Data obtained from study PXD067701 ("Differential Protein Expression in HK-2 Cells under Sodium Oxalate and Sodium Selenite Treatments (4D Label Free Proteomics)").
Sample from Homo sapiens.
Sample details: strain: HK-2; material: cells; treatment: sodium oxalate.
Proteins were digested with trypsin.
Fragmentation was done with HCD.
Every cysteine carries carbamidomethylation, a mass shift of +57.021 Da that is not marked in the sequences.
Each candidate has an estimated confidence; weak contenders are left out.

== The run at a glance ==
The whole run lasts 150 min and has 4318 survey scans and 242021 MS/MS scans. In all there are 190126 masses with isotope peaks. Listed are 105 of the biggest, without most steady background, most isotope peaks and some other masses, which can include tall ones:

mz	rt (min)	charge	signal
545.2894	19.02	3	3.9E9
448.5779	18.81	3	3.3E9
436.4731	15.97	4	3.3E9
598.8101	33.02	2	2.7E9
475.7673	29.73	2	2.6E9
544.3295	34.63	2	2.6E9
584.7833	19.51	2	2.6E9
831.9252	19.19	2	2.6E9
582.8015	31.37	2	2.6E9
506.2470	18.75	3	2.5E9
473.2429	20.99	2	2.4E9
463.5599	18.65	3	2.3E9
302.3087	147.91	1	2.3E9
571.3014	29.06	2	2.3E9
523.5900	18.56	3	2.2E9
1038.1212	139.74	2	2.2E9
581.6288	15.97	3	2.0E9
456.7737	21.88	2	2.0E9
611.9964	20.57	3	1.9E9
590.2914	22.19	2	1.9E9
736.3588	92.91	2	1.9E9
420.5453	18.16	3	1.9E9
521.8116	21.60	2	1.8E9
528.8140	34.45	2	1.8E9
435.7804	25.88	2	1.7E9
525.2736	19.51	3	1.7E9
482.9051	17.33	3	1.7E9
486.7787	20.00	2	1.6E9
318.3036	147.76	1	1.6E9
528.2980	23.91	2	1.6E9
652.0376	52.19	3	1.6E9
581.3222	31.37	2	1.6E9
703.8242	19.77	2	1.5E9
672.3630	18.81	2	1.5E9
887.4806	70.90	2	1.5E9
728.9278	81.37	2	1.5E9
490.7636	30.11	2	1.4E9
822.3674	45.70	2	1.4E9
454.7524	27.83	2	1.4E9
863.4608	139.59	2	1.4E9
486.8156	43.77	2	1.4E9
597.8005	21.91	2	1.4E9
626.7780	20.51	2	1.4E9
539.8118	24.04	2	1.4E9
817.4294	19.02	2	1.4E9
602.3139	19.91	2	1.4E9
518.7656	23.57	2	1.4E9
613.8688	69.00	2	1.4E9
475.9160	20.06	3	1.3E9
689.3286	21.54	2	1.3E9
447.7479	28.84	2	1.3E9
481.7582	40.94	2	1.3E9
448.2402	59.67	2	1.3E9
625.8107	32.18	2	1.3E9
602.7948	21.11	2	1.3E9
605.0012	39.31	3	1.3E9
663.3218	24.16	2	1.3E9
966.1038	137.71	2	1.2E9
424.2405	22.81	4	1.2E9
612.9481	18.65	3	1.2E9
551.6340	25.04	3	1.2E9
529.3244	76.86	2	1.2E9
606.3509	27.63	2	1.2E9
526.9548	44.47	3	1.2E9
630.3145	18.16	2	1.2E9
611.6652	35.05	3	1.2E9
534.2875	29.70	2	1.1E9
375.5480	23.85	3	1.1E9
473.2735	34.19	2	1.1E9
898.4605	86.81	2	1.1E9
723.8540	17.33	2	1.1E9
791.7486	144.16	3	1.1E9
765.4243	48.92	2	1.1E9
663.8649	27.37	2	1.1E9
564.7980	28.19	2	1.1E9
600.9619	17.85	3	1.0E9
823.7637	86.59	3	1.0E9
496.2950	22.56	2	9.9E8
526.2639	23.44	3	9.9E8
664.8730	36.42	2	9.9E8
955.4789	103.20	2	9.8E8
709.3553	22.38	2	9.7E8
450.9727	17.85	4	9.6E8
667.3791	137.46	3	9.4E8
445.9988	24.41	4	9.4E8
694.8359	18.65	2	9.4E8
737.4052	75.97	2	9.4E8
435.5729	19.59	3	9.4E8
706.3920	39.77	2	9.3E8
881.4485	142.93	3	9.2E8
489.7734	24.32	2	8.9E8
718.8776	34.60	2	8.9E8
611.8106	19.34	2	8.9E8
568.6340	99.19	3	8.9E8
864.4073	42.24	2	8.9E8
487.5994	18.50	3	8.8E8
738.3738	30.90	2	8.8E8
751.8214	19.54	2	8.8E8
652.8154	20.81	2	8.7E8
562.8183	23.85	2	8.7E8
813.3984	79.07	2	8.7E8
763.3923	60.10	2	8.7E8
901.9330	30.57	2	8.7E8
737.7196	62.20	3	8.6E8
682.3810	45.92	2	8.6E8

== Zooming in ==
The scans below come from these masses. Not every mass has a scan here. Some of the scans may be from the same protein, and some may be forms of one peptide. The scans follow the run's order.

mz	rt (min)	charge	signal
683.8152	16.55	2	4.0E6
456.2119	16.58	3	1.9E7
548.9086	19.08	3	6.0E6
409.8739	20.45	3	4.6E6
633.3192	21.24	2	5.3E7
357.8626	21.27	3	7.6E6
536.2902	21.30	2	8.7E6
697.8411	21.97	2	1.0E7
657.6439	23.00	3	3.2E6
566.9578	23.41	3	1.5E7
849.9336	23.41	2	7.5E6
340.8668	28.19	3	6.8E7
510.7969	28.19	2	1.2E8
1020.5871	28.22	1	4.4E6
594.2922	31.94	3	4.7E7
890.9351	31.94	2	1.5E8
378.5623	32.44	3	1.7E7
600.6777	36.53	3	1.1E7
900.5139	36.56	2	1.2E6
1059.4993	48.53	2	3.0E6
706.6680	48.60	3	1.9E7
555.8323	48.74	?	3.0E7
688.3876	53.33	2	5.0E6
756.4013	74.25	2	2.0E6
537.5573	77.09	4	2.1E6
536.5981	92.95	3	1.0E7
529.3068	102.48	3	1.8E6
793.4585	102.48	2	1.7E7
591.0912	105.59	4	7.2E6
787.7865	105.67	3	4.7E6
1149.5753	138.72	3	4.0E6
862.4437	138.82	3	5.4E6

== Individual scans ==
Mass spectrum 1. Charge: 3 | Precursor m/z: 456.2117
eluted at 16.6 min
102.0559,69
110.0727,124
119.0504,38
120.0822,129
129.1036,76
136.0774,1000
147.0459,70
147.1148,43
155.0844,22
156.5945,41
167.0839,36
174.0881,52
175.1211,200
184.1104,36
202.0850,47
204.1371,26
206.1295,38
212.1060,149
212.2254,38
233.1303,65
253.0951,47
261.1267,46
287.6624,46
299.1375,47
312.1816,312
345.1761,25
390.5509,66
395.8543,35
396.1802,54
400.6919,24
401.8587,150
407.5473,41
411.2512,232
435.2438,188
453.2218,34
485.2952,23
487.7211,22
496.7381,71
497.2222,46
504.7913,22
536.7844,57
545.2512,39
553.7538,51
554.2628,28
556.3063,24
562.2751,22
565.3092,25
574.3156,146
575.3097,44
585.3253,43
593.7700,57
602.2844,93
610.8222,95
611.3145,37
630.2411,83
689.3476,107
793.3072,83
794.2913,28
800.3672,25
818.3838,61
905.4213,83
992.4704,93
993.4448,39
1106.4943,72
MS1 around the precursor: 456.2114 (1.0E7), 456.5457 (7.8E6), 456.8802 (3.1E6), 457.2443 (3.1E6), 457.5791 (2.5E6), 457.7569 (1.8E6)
Ion assignments: 102.0559: imm. E | 110.0727: imm. H | 136.0774: imm. Y | 156.5945: y(2)^2 | 174.0881: int(NS-28) | 175.1211: y(1) | 184.1104: int(PN-28) | 202.0850: int(NS) | 206.1295: y(3)^2 | 212.1060: int(PN) | 233.1303: a(2) | 261.1267: b(2) | 287.6624: y(4)^2 | 299.1375: int(PNS) | 312.1816: y(2) | 345.1761: y(5)^2 | 400.6919: y(6)-18^2 | 401.8587: y(10)^3 | 411.2512: y(3) | 487.7211: y(8)-18^2 | 553.7538: y(9)^2 | 556.3063: y(4)-18 | 574.3156: y(4) | 593.7700: y(10)-17^2 | 602.2844: y(10)^2 | 630.2411: int(PNSSED) | 689.3476: y(5) | 793.3072: b(7) | 818.3838: y(6) | 905.4213: y(7) | 1106.4943: y(9)
Sequence: YPNSSEDYVHR (confident, 99%)
From: Probable ATP-dependent RNA helicase DDX17 (DDX17, Q92841)

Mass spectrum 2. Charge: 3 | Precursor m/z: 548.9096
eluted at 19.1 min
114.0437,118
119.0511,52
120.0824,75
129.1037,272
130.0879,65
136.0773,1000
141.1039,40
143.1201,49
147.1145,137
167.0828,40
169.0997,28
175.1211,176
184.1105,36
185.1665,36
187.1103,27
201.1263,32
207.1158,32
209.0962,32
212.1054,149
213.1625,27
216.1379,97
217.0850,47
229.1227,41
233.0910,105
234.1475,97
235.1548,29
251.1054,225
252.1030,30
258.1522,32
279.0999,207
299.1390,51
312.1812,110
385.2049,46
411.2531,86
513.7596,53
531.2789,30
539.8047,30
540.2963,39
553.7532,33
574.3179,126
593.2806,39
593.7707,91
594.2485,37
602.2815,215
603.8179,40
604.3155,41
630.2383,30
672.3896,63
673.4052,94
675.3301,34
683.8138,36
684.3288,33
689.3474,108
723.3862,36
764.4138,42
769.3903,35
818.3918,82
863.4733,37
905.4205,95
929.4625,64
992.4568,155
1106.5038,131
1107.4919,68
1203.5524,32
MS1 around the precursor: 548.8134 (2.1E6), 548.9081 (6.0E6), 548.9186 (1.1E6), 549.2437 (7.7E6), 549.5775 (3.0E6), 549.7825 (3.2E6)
Relative to scan 1, this peptide measures about 278.09 Da heavier. Shared peaks include that scan's y(3), y(4), y(5), y(6), y(7), y(9), y(9)^2 and y(10)^2.
Ion assignments: 136.0773: imm. Y | 175.1211: y(1) | 184.1105: int(PN-28) | 212.1054: int(PN) | 217.0850: int(SE) | 251.1054: a(2) | 279.0999: b(2) | 299.1390: int(PNS) | 312.1812: y(2) | 411.2531: y(3) | 553.7532: y(9)^2 | 574.3179: y(4) | 593.2806: y(10)-18^2 | 593.7707: y(10)-17^2 | 602.2815: y(10)^2 | 683.8138: y(11)^2 | 689.3474: y(5) | 818.3918: y(6) | 905.4205: y(7) | 992.4568: y(8) | 1106.5038: y(9) | 1203.5524: y(10)
Sequence: YDYPNSSEDYVHR (confident, 99%)
From: Probable ATP-dependent RNA helicase DDX17 (DDX17, Q92841)

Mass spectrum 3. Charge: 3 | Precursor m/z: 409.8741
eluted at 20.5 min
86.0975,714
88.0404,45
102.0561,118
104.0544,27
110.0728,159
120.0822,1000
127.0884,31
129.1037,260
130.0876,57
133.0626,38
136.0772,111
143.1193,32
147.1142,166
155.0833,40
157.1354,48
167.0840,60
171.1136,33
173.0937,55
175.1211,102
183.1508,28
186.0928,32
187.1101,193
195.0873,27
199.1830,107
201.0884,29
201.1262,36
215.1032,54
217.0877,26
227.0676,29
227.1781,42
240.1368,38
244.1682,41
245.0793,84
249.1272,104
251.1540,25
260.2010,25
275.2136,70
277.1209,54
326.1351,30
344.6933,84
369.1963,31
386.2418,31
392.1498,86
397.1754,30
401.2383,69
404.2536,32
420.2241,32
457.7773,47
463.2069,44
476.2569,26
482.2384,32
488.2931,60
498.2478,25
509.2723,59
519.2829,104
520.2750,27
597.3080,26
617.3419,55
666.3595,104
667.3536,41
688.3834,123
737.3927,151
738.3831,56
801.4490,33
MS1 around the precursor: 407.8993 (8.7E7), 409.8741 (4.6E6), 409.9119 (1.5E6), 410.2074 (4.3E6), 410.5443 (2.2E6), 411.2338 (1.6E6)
Ion assignments: 88.0404: imm. D | 102.0561: imm. E | 120.0822: imm. F | 129.1037: y(1)-18 | 130.0876: y(1)-17 | 147.1142: y(1) | 249.1272: a(2) | 275.2136: y(2) | 277.1209: b(2) | 369.1963: y(6)^2 | 386.2418: y(3)-18 | 392.1498: b(3) | 404.2536: y(3) | 519.2829: y(4) | 666.3595: y(5) | 737.3927: y(6)
Sequence: FEDVAFDEKK (confident, 99%)
From: Protein disulfide-isomerase (P4HB, P07237)

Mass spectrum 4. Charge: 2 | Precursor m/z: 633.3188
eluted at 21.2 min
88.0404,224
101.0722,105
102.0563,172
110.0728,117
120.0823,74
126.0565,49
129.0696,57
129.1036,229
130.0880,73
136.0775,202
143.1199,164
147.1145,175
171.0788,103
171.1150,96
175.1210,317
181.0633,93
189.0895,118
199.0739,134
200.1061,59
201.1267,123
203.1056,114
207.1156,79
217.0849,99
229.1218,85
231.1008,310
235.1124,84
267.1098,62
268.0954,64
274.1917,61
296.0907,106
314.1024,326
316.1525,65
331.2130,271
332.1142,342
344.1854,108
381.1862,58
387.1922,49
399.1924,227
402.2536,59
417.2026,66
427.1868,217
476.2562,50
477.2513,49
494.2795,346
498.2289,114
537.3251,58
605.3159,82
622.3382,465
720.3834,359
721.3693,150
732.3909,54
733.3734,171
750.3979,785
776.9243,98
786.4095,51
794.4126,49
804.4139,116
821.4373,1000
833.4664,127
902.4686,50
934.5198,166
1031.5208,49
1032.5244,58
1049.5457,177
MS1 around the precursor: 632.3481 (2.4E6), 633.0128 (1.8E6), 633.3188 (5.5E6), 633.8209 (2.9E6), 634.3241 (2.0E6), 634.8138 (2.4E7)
Ion assignments: 88.0404: imm. D | 101.0722: imm. Q | 102.0563: a(1) | 136.0775: imm. Y | 175.1210: y(1) | 189.0895: a(2) | 199.0739: b(2)-18 | 200.1061: int(AQ) | 201.1267: int(DL-28) | 217.0849: b(2) | 229.1218: int(DL) | 274.1917: y(2) | 314.1024: b(3)-18 | 316.1525: int(SDL) | 331.2130: y(3) | 332.1142: b(3) | 387.1922: int(SDLA) | 427.1868: b(4)-18 | 477.2513: y(4)-17 | 494.2795: y(4) | 498.2289: b(5)-18 | 605.3159: y(5)-17 | 622.3382: y(5) | 733.3734: y(6)-17 | 750.3979: y(6) | 804.4139: y(7)-17 | 821.4373: y(7) | 934.5198: y(8) | 1032.5244: y(9)-17 | 1049.5457: y(9)
Sequence: ESDLAQQYGVR (confident, 99%)
From: Protein disulfide-isomerase (P4HB, P07237)

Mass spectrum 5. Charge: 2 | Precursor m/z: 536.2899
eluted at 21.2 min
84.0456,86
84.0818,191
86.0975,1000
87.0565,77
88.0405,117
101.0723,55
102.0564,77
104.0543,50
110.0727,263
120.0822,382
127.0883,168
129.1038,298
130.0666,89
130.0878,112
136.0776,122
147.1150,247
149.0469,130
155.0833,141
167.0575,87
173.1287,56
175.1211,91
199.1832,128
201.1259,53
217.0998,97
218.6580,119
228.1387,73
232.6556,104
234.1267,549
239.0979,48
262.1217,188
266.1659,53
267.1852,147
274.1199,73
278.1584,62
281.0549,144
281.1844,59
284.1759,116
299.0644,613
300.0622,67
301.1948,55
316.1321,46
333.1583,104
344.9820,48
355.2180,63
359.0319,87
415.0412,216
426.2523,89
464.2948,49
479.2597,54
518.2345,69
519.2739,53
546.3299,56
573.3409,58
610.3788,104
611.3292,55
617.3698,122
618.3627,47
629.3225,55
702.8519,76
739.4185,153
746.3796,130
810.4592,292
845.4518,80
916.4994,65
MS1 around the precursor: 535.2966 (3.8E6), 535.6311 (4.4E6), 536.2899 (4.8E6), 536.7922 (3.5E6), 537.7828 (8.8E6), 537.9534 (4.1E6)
Ion assignments: 84.0456: imm. E-18 | 84.0818: imm. K-17 | 86.0975: imm. L/I | 87.0565: a(1) | 102.0564: imm. E | 110.0727: imm. H | 120.0822: imm. F | 129.1038: y(1)-18 | 130.0878: y(1)-17 | 147.1150: y(1) | 234.1267: a(2) | 262.1217: b(2) | 266.1659: y(2)-18 | 284.1759: y(2) | 316.1321: b(3)-17 | 333.1583: b(3) | 355.2180: y(3) | 426.2523: y(4) | 479.2597: y(9)^2 | 610.3788: y(6) | 739.4185: y(7) | 810.4592: y(8)
Sequence: NFAEALAAHK (confident, 99%)
From: Protein disulfide-isomerase (P4HB, P07237)

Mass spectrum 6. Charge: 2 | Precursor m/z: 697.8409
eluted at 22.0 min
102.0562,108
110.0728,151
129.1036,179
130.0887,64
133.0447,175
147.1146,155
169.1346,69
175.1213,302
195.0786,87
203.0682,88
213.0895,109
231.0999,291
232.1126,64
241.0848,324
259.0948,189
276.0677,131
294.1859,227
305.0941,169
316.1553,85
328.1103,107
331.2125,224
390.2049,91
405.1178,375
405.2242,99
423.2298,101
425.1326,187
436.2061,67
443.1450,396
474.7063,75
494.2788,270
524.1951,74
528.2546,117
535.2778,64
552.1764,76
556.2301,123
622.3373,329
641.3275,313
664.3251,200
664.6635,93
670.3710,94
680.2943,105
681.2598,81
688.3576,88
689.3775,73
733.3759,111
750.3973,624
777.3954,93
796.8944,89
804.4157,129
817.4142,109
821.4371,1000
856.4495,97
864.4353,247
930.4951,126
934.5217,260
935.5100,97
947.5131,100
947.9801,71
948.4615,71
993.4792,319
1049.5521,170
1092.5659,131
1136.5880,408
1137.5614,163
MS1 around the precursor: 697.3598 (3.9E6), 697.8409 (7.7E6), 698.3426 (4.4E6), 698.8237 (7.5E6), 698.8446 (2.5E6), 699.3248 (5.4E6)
Relative to scan 4, the neutral mass is about 129.04 Da heavier. Shared peaks include that scan's y(1), y(3), y(4), y(5), y(6), y(7), y(8) and y(9).
Ion assignments: 102.0562: a(1) | 175.1213: y(1) | 203.0682: int(SD) | 231.0999: a(2) | 241.0848: b(2)-18 | 259.0948: b(2) | 316.1553: int(SDL) | 331.2125: y(3) | 443.1450: b(4)-18 | 494.2788: y(4) | 556.2301: b(5)-18 | 622.3373: y(5) | 733.3759: y(6)-17 | 750.3973: y(6) | 804.4157: y(7)-17 | 821.4371: y(7) | 934.5217: y(8) | 1049.5521: y(9) | 1136.5880: y(10)
Sequence: EESDLAQQYGVR (confident, 99%)
From: Protein disulfide-isomerase (P4HB, P07237)

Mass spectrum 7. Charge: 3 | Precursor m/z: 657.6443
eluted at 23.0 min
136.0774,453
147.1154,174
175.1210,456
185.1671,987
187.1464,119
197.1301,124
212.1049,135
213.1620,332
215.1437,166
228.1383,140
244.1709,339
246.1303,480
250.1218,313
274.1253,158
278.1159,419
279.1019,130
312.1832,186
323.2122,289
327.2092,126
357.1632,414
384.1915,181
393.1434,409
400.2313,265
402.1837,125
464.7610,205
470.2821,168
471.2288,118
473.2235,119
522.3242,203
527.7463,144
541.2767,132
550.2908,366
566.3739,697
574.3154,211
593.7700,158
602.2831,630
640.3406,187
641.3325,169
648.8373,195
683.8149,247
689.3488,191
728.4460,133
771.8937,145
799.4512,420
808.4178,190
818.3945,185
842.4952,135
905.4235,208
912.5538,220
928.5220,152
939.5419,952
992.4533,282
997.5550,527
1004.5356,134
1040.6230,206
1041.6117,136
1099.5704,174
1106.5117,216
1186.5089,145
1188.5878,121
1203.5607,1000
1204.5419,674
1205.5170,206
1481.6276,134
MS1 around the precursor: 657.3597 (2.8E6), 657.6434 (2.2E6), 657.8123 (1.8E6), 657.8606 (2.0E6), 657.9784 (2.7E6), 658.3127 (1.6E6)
Against scan 2, this peptide measures about 326.20 Da heavier. Recurring here: scan 2's y(5), y(6), y(7), y(8), y(9), y(10), y(10)^2 and y(11)^2.
Ion assignments: 136.0774: imm. Y | 175.1210: y(1) | 185.1671: a(2) | 213.1620: b(2) | 312.1832: y(2) | 327.2092: b(3) | 393.1434: int(NYD) | 574.3154: y(4) | 593.7700: y(10)-17^2 | 602.2831: y(10)^2 | 683.8149: y(11)^2 | 689.3488: y(5) | 818.3945: y(6) | 905.4235: y(7) | 992.4533: y(8) | 1106.5117: y(9) | 1186.5089: y(10)-17 | 1203.5607: y(10) | 1481.6276: y(12)
Sequence: VINYDYPNSSEDYVHR (confident, 99%)
From: Probable ATP-dependent RNA helicase DDX17 (DDX17, Q92841)

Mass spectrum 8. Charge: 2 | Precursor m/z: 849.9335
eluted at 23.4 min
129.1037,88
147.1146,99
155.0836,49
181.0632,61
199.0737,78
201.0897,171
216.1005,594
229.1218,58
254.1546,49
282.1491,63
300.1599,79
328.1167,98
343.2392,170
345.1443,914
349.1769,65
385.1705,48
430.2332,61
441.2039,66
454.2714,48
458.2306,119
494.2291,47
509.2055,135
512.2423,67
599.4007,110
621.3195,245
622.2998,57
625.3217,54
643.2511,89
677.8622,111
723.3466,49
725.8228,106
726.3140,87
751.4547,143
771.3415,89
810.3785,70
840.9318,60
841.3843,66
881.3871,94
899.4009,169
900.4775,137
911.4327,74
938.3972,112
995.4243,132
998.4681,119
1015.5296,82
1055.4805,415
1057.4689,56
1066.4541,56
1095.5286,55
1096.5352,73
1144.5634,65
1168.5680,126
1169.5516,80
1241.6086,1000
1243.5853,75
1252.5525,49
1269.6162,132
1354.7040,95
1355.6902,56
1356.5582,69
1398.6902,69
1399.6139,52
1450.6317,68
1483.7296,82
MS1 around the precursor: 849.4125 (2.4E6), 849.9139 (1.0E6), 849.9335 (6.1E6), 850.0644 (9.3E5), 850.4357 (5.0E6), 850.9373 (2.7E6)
Ion assignments: 129.1037: y(1)-18 | 147.1146: y(1) | 199.0737: b(2)-17 | 216.1005: b(2) | 328.1167: b(3)-17 | 343.2392: y(3) | 345.1443: b(3) | 430.2332: a(4) | 441.2039: b(4)-17 | 454.2714: y(4)-17 | 458.2306: b(4) | 599.4007: y(5) | 621.3195: y(10)^2 | 677.8622: y(11)^2 | 771.3415: int(PEDWDK) | 840.9318: precursor-18^2 | 1015.5296: y(8) | 1144.5634: y(9) | 1354.7040: y(11)
Sequence: SQELPEDWDKQPVK (confident, 99%)
From: Protein disulfide-isomerase (P4HB, P07237)

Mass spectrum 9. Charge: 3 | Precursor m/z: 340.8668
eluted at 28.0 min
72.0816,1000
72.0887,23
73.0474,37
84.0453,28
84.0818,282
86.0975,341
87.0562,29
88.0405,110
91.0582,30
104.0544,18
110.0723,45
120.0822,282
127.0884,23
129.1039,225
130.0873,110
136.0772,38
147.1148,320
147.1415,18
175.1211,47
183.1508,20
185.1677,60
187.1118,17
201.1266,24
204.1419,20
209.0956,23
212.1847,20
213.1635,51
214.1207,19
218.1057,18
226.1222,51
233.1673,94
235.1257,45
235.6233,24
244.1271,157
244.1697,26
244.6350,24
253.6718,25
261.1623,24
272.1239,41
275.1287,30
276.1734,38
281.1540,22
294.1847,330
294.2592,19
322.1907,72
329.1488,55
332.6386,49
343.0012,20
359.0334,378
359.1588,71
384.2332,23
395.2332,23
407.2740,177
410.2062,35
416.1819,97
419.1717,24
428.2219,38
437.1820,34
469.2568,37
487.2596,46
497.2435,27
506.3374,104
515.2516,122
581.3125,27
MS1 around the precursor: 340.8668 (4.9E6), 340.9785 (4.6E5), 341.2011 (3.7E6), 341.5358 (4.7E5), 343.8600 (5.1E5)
Ion assignments: 72.0816: imm. V | 84.0818: imm. K-17 | 86.0975: imm. L/I | 88.0405: a(1) | 120.0822: imm. F | 129.1039: y(1)-18 | 130.0873: y(1)-17 | 147.1148: y(1) | 185.1677: int(VL-28) | 204.1419: y(3)^2 | 213.1635: int(VL) | 226.1222: b(2)-18 | 233.1673: int(LF-28) | 244.1271: b(2) | 253.6718: y(4)^2 | 261.1623: int(LF) | 272.1239: int(DGV) | 276.1734: y(2)-18 | 294.1847: y(2) | 359.1588: b(3) | 407.2740: y(3) | 416.1819: b(4) | 497.2435: b(5)-18 | 506.3374: y(4) | 515.2516: b(5)
Sequence: DKDGVVLFK (confident, 99%)
From: Protein disulfide-isomerase (P4HB, P07237)

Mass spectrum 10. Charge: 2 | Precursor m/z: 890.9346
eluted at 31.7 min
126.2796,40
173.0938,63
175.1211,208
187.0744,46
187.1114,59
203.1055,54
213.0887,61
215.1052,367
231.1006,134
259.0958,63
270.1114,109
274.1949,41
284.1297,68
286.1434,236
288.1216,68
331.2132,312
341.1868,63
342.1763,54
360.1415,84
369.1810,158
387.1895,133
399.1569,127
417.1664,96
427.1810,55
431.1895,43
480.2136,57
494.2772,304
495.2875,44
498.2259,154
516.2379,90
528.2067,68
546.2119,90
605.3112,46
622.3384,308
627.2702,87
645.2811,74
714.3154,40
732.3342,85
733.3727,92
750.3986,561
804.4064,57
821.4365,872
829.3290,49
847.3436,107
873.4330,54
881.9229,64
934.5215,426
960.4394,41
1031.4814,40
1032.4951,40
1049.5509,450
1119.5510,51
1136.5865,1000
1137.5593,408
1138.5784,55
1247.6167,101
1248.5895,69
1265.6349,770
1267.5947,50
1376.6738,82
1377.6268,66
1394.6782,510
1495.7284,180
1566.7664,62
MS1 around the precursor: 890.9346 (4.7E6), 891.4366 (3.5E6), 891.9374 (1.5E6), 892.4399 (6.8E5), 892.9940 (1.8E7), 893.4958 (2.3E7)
Compared with scan 6, this peptide measures about 386.19 Da heavier. Shared peaks include that scan's y(3), y(4), y(5), y(6), y(7), y(8), y(9) and y(10). Shifted by that mass: scan 6's b(2) to 645.2811 (b(6) here).
Ion assignments: 173.0938: int(AT) | 175.1211: y(1) | 187.0744: int(DA) | 187.1114: a(2) | 203.1055: int(TE-28) | 213.0887: int(TE-18) | 215.1052: b(2) | 231.1006: int(TE) | 259.0958: int(EE) | 270.1114: int(DAT-18) | 286.1434: b(3) | 288.1216: int(DAT) | 331.2132: y(3) | 369.1810: b(4)-18 | 387.1895: b(4) | 417.1664: int(DATE) | 494.2772: y(4) | 498.2259: b(5)-18 | 516.2379: b(5) | 605.3112: y(5)-17 | 622.3384: y(5) | 627.2702: b(6)-18 | 645.2811: b(6) | 733.3727: y(6)-17 | 750.3986: y(6) | 804.4064: y(7)-17 | 821.4365: y(7) | 829.3290: b(8)-18 | 847.3436: b(8) | 881.9229: precursor-18^2 | 934.5215: y(8) | 1049.5509: y(9) | 1119.5510: y(10)-17 | 1136.5865: y(10) | 1247.6167: y(11)-18 | 1265.6349: y(11) | 1376.6738: y(12)-18 | 1394.6782: y(12) | 1495.7284: y(13) | 1566.7664: y(14)
Sequence: VDATEESDLAQQYGVR (confident, 99%)
From: Protein disulfide-isomerase (P4HB, P07237)

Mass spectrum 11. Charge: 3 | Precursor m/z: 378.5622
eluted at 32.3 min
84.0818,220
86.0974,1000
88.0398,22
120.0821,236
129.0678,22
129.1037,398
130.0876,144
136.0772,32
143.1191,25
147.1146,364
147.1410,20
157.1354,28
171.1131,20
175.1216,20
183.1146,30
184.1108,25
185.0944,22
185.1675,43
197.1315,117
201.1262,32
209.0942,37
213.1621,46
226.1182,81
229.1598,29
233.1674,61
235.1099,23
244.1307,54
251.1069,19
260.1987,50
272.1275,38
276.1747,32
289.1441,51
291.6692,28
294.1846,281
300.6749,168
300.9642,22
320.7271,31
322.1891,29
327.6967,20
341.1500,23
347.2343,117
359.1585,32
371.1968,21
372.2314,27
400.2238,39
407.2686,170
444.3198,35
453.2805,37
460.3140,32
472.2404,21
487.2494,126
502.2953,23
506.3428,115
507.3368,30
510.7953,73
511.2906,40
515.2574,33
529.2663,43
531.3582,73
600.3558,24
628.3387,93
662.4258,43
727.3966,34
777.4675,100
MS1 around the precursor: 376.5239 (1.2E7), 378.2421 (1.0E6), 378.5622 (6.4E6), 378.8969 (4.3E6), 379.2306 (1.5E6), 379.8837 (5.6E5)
Relative to scan 9, this peptide measures about 113.09 Da heavier. The peaks in common include scan 9's y(1), y(2), y(3) and y(4). Moved by the same mass: scan 9's b(3) to 472.2404 (b(4) here), b(4) to 529.2663 (b(5) here), b(5) to 628.3387 (b(6) here).
Ion assignments: 84.0818: imm. K-17 | 86.0974: imm. L/I | 88.0398: imm. D | 120.0821: imm. F | 129.1037: y(1)-18 | 130.0876: y(1)-17 | 147.1146: y(1) | 185.1675: int(VL-28) | 201.1262: a(2) | 213.1621: int(VL) | 244.1307: int(DK) | 272.1275: int(DGV) | 276.1747: y(2)-18 | 294.1846: y(2) | 359.1585: int(DKD) | 371.1968: int(DGVV) | 400.2238: int(KDGV) | 407.2686: y(3) | 453.2805: y(8)^2 | 472.2404: b(4) | 506.3428: y(4) | 510.7953: y(9)^2 | 529.2663: b(5) | 628.3387: b(6) | 662.4258: y(6) | 727.3966: b(7) | 777.4675: y(7)
Sequence: LDKDGVVLFK (confident, 99%)
From: Protein disulfide-isomerase (P4HB, P07237)

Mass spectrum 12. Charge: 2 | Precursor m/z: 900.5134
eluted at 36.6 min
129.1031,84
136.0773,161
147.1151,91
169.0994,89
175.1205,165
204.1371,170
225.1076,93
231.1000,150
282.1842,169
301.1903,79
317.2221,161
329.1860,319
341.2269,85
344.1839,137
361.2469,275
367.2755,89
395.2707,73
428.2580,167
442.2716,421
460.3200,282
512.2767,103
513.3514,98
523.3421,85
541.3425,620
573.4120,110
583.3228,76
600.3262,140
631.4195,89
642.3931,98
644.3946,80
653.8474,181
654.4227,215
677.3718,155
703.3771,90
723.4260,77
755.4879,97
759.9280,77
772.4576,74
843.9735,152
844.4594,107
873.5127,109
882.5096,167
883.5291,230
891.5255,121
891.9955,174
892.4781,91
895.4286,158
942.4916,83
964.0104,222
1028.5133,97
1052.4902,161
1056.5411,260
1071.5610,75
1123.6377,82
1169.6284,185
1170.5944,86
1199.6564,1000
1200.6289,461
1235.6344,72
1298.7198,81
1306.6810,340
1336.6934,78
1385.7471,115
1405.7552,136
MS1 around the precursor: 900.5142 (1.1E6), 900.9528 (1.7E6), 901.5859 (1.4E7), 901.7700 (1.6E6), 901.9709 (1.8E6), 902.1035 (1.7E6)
Ion assignments: 136.0773: imm. Y | 175.1205: y(1) | 282.1842: b(3) | 367.2755: a(4) | 395.2707: b(4) | 653.8474: y(10)^2 | 677.3718: y(5) | 703.3771: y(11)^2 | 759.9280: y(12)^2 | 843.9735: y(14)^2 | 891.9955: precursor-17^2 | 942.4916: y(7) | 1056.5411: y(8) | 1123.6377: b(10) | 1169.6284: y(9) | 1306.6810: y(10) | 1405.7552: y(11)
Sequence: LPAIVHINHQPYLER (confident, 99%)
From: Probable ATP-dependent RNA helicase DDX17 (DDX17, Q92841)

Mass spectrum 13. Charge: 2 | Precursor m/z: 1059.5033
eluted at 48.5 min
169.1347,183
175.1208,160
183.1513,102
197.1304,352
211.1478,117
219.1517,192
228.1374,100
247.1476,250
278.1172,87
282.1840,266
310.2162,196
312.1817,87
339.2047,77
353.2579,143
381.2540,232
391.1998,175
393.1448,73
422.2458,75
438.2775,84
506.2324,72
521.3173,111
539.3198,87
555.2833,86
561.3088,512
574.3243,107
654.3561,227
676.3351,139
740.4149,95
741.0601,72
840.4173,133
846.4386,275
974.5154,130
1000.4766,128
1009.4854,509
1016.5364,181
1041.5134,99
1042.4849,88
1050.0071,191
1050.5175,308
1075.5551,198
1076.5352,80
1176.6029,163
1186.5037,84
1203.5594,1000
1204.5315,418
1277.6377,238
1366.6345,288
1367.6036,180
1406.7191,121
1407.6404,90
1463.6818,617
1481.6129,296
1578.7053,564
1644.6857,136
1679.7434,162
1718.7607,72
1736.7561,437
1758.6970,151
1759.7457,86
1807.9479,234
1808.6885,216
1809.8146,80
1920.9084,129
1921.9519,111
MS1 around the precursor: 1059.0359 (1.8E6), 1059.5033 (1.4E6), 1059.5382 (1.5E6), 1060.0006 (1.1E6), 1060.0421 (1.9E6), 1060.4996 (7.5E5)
Compared with scan 7, this peptide measures about 147.08 Da heavier. Shared peaks include scan 7's y(1), y(2), y(4), y(10) and y(12).
Ion assignments: 175.1208: y(1) | 219.1517: a(2) | 247.1476: b(2) | 312.1817: y(2) | 574.3243: y(4) | 1186.5037: y(10)-17 | 1203.5594: y(10) | 1366.6345: y(11) | 1481.6129: y(12) | 1644.6857: y(13)
Sequence: FVINYDYPNSSEDYVHR (probable, 90%)
From: Probable ATP-dependent RNA helicase DDX17 (DDX17, Q92841)

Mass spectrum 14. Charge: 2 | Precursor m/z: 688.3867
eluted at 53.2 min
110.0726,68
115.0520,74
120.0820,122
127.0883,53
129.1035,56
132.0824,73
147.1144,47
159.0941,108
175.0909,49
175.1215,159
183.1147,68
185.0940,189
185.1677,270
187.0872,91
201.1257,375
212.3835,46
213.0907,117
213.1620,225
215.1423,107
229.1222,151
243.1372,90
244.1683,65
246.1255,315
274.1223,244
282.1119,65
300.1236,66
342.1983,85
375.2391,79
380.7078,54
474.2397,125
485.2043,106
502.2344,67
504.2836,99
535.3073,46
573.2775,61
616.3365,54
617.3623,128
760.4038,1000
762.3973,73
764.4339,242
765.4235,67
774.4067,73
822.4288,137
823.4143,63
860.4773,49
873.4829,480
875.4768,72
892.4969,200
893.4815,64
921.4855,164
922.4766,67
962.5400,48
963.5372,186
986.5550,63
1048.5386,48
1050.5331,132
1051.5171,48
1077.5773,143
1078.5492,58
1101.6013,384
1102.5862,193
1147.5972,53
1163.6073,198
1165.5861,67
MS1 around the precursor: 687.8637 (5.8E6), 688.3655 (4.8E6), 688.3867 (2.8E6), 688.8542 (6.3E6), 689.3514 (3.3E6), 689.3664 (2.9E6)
Ion assignments: 120.0820: imm. F | 129.1035: y(1)-18 | 147.1144: y(1) | 185.1677: a(2) | 213.1620: b(2) | 244.1683: y(2) | 774.4067: y(7) | 921.4855: y(8) | 1163.6073: y(10)
Sequence: LVIEFTEQTAPK (likely, 80%); or none of these (unlikely, 20%)
From: Protein disulfide-isomerase (P4HB, P07237), if the peptide is right

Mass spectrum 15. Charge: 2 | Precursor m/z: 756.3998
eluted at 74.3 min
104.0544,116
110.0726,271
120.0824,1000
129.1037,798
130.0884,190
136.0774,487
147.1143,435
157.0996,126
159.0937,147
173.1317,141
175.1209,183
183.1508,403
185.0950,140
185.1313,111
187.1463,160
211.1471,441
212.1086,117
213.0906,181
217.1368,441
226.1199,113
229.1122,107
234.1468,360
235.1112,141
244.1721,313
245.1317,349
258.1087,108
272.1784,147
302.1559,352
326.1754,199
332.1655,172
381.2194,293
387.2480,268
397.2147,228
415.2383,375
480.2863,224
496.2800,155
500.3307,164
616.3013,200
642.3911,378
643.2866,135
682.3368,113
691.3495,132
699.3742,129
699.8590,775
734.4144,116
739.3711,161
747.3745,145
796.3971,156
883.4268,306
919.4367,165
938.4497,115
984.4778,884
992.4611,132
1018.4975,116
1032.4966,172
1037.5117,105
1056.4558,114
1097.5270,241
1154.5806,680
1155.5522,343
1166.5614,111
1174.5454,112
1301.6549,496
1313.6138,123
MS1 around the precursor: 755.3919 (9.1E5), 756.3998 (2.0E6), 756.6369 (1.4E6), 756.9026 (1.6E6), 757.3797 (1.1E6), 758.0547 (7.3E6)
Ion assignments: 120.0824: imm. F | 129.1037: y(1)-18 | 130.0884: y(1)-17 | 147.1143: y(1) | 183.1508: a(2) | 211.1471: b(2) | 217.1368: int(PF-28) | 234.1468: y(2) | 235.1112: int(FS) | 245.1317: int(PF) | 381.2194: y(3) | 415.2383: b(4) | 480.2863: y(4) | 682.3368: y(6) | 691.3495: y(13)-17^2 | 699.8590: y(13)^2 | 747.3745: precursor-18^2 | 796.3971: y(7) | 883.4268: y(8) | 984.4778: y(9) | 1032.4966: b(10) | 1154.5806: y(11) | 1301.6549: y(12)
Sequence: IPFGITSNSDVFSK (confident, 99%)
From: Protein disulfide-isomerase (P4HB, P07237)

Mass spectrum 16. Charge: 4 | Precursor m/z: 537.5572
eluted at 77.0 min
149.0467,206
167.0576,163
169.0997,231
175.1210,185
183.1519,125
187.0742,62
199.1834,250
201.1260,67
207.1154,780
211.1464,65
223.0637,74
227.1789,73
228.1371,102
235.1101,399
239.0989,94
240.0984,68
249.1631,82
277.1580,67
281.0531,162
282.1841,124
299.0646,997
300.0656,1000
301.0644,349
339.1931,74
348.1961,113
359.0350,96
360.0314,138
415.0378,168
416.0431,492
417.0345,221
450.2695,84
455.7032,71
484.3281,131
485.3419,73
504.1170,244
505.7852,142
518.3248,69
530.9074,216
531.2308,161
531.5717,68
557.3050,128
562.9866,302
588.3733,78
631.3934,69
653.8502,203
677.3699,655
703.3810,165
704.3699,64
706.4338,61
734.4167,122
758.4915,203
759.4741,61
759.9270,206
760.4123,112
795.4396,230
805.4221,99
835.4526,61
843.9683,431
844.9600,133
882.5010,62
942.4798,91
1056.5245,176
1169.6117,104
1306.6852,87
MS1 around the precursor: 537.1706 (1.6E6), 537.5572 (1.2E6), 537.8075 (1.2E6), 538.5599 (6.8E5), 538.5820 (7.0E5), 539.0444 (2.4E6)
Against scan 12, the neutral mass is about 347.19 Da heavier. Recurring here: scan 12's y(7), y(8), y(9), y(10), y(10)^2, y(11)^2, y(12)^2 and y(14)^2.
Ion assignments: 175.1210: y(1) | 207.1154: a(2) | 235.1101: b(2) | 282.1841: int(LPA) | 339.1931: y(5)^2 | 348.1961: b(3) | 562.9866: y(14)^3 | 653.8502: y(10)^2 | 677.3699: y(5) | 703.3810: y(11)^2 | 759.9270: y(12)^2 | 795.4396: y(13)^2 | 805.4221: y(6) | 835.4526: y(14)-17^2 | 843.9683: y(14)^2 | 942.4798: y(7) | 1056.5245: y(8) | 1169.6117: y(9) | 1306.6852: y(10)
Sequence: AYLLPAIVHINHQPYLER (confident, 99%)
From: Probable ATP-dependent RNA helicase DDX17 (DDX17, Q92841)

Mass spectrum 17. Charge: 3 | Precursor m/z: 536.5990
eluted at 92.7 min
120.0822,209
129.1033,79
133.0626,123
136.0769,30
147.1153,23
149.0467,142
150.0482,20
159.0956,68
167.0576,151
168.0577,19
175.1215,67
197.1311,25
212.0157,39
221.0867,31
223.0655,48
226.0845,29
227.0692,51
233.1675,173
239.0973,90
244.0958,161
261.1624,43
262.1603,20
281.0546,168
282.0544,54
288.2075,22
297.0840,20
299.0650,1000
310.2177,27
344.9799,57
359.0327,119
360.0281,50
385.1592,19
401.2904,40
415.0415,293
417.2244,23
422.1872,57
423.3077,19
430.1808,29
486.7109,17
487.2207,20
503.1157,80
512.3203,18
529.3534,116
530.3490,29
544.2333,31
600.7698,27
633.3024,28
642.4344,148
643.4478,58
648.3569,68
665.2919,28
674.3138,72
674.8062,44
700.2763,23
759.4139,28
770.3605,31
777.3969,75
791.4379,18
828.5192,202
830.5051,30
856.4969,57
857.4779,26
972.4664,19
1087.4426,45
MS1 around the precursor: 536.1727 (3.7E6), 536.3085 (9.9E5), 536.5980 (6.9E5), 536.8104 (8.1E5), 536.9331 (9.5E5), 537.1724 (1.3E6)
Ion assignments: 120.0822: imm. F | 175.1215: y(1) | 233.1675: a(2) | 261.1624: b(2) | 417.2244: y(3) | 486.7109: y(8)^2 | 544.2333: y(9)^2 | 600.7698: y(10)^2 | 633.3024: y(5) | 665.2919: y(11)-18^2 | 674.3138: y(11)^2 | 770.3605: y(6) | 1087.4426: y(9)
Sequence: FIFIDSDHTDNQR (probable, 85%); or none of these (unlikely, 15%)
From: Protein disulfide-isomerase (P4HB, P07237)

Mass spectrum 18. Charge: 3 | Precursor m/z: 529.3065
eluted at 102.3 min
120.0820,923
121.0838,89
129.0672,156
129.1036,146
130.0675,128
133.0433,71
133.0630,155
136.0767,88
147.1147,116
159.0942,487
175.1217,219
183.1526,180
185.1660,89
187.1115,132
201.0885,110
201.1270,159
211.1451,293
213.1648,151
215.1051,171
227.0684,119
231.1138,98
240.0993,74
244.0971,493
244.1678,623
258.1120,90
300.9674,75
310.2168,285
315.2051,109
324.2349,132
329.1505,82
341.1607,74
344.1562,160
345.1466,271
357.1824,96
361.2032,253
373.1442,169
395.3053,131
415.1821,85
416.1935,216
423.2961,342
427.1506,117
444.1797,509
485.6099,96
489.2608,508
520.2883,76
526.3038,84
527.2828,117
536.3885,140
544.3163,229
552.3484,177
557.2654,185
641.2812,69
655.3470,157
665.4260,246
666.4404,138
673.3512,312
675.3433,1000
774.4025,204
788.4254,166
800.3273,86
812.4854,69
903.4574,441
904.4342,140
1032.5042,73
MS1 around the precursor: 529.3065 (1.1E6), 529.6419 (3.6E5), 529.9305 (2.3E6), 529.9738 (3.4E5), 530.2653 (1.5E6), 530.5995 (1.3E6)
Ion assignments: 120.0820: imm. F | 121.0838: imm. F+i | 129.1036: y(1)-18 | 147.1147: y(1) | 183.1526: a(2) | 211.1451: b(2) | 244.1678: y(2) | 310.2168: int(PLV) | 315.2051: y(3) | 395.3053: a(4) | 423.2961: b(4) | 526.3038: y(5)-18 | 527.2828: y(5)-17 | 536.3885: b(5) | 544.3163: y(5) | 655.3470: y(6)-18 | 665.4260: b(6) | 673.3512: y(6) | 774.4025: y(7) | 812.4854: b(7) | 903.4574: y(8)-18 | 904.4342: y(8)-17 | 1032.5042: y(9)-18
Sequence: LPLVIEFTEQTAPK (confident, 99%)
From: Protein disulfide-isomerase (P4HB, P07237)

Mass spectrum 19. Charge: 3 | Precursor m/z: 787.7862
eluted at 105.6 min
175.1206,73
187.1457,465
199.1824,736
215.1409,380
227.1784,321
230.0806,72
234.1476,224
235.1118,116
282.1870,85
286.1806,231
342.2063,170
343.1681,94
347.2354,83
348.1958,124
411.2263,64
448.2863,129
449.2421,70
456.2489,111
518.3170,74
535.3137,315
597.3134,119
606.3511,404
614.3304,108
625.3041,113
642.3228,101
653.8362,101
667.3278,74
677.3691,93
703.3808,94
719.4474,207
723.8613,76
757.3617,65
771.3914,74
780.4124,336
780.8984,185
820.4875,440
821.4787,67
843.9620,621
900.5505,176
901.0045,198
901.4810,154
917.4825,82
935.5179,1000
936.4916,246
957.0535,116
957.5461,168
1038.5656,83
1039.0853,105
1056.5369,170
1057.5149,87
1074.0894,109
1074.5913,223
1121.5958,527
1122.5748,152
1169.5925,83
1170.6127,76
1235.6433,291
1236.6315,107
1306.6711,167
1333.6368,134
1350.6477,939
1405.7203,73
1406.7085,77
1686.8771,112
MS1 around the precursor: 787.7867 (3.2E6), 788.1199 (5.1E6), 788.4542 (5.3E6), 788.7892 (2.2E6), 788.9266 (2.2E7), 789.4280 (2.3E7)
Compared with scan 16, the neutral mass is about 214.14 Da heavier. Recurring here: scan 16's y(1), y(5), y(8), y(9), y(10), y(10)^2, y(11)^2 and y(14)^2. Shifted by that mass: scan 16's b(2) to 449.2421 (b(4) here).
Ion assignments: 175.1206: y(1) | 187.1457: a(2) | 215.1409: b(2) | 286.1806: b(3) | 348.1958: int(LAY) | 449.2421: b(4) | 653.8362: y(10)^2 | 677.3691: y(5) | 703.3808: y(11)^2 | 843.9620: y(14)^2 | 957.0535: y(16)^2 | 1038.5656: y(17)^2 | 1056.5369: y(8) | 1074.0894: y(18)^2 | 1074.5913: y(18)^2+i | 1169.5925: y(9) | 1306.6711: y(10) | 1405.7203: y(11) | 1686.8771: y(14)
Sequence: TLAYLLPAIVHINHQPYLER (confident, 99%)
From: Probable ATP-dependent RNA helicase DDX17 (DDX17, Q92841)

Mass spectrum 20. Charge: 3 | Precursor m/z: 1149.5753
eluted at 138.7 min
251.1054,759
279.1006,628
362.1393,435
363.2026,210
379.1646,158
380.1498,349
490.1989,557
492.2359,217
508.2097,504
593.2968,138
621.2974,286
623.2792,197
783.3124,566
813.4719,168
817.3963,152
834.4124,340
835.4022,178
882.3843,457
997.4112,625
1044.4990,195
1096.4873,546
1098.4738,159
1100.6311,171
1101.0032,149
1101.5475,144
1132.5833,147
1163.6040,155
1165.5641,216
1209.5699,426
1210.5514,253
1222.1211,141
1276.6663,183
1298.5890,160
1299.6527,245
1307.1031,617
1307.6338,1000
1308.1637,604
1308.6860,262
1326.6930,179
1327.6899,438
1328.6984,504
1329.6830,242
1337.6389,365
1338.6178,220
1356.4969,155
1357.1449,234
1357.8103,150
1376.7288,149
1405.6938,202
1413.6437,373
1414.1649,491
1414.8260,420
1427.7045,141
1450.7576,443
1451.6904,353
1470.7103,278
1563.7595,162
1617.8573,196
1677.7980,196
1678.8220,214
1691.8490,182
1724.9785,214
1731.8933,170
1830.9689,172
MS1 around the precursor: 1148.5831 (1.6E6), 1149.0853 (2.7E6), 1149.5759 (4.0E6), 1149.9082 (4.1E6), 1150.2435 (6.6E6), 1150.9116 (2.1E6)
Ion assignments: 251.1054: a(2) | 279.1006: b(2) | 362.1393: b(3)-18 | 380.1498: b(3) | 490.1989: b(4)-18 | 492.2359: y(4) | 508.2097: b(4) | 593.2968: a(5) | 621.2974: b(5) | 623.2792: y(5) | 783.3124: y(6) | 834.4124: b(7) | 882.3843: y(7) | 997.4112: y(8) | 1096.4873: y(9) | 1101.5475: b(10)-17 | 1209.5699: y(10) | 1337.6389: y(11)
Sequence: DYTQINVGNLELSANHNILQIVDVCMESEK (probable, 90%)
From: Probable ATP-dependent RNA helicase DDX17 (DDX17, Q92841)

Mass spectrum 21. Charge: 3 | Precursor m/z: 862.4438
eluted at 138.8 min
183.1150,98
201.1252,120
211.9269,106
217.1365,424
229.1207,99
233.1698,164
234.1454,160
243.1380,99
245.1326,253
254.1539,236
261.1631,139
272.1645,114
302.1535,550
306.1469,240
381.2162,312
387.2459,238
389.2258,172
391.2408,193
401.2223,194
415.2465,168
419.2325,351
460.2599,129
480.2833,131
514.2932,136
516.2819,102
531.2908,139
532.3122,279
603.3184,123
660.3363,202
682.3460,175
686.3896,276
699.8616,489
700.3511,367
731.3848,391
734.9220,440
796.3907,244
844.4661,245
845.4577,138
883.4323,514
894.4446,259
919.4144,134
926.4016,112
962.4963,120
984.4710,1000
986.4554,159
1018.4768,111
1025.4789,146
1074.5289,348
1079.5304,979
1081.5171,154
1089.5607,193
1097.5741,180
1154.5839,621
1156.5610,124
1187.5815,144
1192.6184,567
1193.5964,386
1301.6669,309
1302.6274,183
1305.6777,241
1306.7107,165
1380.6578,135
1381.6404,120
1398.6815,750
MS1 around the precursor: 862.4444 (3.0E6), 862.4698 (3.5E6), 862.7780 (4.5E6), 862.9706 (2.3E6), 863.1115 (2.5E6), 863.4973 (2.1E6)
Relative to scan 15, the neutral mass is about 1073.52 Da heavier. Recurring here: that scan's y(4), y(6), y(7), y(8), y(9), y(11), y(12) and y(13)^2.
Ion assignments: 201.1252: int(ID-28) | 217.1365: int(PF-28) | 229.1207: int(ID) | 233.1698: a(2) | 234.1454: y(2) | 245.1326: int(PF) | 254.1539: int(GIT-18) | 261.1631: b(2) | 272.1645: int(GIT) | 302.1535: int(PFG) | 381.2162: y(3) | 389.2258: b(3) | 419.2325: int(FGIT) | 460.2599: b(4) | 480.2833: y(4) | 531.2908: b(5) | 603.3184: int(PFGITS) | 660.3363: b(6) | 682.3460: y(6) | 699.8616: y(13)^2 | 731.3848: b(7) | 796.3907: y(7) | 844.4661: b(8) | 883.4323: y(8) | 984.4710: y(9) | 1074.5289: b(10) | 1079.5304: y(10)-18 | 1097.5741: y(10) | 1154.5839: y(11) | 1187.5815: b(11) | 1301.6669: y(12) | 1380.6578: y(13)-18 | 1381.6404: y(13)-17 | 1398.6815: y(13)
Sequence: FLQAAEAIDDIPFGITSNSDVFSK (confident, 99%)
From: Protein disulfide-isomerase (P4HB, P07237)

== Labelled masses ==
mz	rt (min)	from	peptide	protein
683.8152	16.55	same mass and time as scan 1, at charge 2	YPNSSEDYVHR	DDX17
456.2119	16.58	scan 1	YPNSSEDYVHR	DDX17
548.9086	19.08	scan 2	YDYPNSSEDYVHR	DDX17
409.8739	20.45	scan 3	FEDVAFDEKK	P4HB
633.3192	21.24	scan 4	ESDLAQQYGVR	P4HB
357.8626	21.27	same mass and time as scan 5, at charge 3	NFAEALAAHK	P4HB
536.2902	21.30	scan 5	NFAEALAAHK	P4HB
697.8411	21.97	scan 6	EESDLAQQYGVR	P4HB
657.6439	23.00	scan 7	VINYDYPNSSEDYVHR	DDX17
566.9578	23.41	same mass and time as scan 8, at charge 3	SQELPEDWDKQPVK	P4HB
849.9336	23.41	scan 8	SQELPEDWDKQPVK	P4HB
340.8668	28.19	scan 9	DKDGVVLFK	P4HB
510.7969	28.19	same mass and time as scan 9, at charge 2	DKDGVVLFK	P4HB
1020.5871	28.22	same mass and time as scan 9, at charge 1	DKDGVVLFK	P4HB
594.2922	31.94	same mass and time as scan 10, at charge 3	VDATEESDLAQQYGVR	P4HB
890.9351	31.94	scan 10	VDATEESDLAQQYGVR	P4HB
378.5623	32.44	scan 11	LDKDGVVLFK	P4HB
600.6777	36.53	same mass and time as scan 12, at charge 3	LPAIVHINHQPYLER	DDX17
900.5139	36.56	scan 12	LPAIVHINHQPYLER	DDX17
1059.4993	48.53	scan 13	FVINYDYPNSSEDYVHR	DDX17
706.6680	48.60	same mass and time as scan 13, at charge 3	FVINYDYPNSSEDYVHR	DDX17
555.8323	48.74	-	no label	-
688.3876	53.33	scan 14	LVIEFTEQTAPK (uncertain)	P4HB, if the peptide is right
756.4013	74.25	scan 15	IPFGITSNSDVFSK	P4HB
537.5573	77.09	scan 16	AYLLPAIVHINHQPYLER	DDX17
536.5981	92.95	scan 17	FIFIDSDHTDNQR	P4HB
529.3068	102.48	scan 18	LPLVIEFTEQTAPK	P4HB
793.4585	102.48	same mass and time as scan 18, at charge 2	LPLVIEFTEQTAPK	P4HB
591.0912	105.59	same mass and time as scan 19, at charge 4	TLAYLLPAIVHINHQPYLER	DDX17
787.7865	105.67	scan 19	TLAYLLPAIVHINHQPYLER	DDX17
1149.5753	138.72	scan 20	DYTQINVGNLELSANHNILQIVDVCMESEK	DDX17
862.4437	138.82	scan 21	FLQAAEAIDDIPFGITSNSDVFSK	P4HB

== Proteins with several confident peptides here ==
- Scans 1, 2, 7, 12, 13, 16, 19 and 20: 8 peptides of Probable ATP-dependent RNA helicase DDX17 (DDX17, Q92841). These scans cover residues 222-241, 373-402 and 489-505 of its 729 residues.
- Scans 3, 4, 5, 6, 8, 9, 10, 11, 15, 17, 18 and 21: 12 peptides of Protein disulfide-isomerase (P4HB, P07237). These scans cover residues 33-42, 82-97, 172-195, 198-207, 234-247, 288-300, 357-370 and 377-386 of its 508 residues. Scan 14 may belong here too.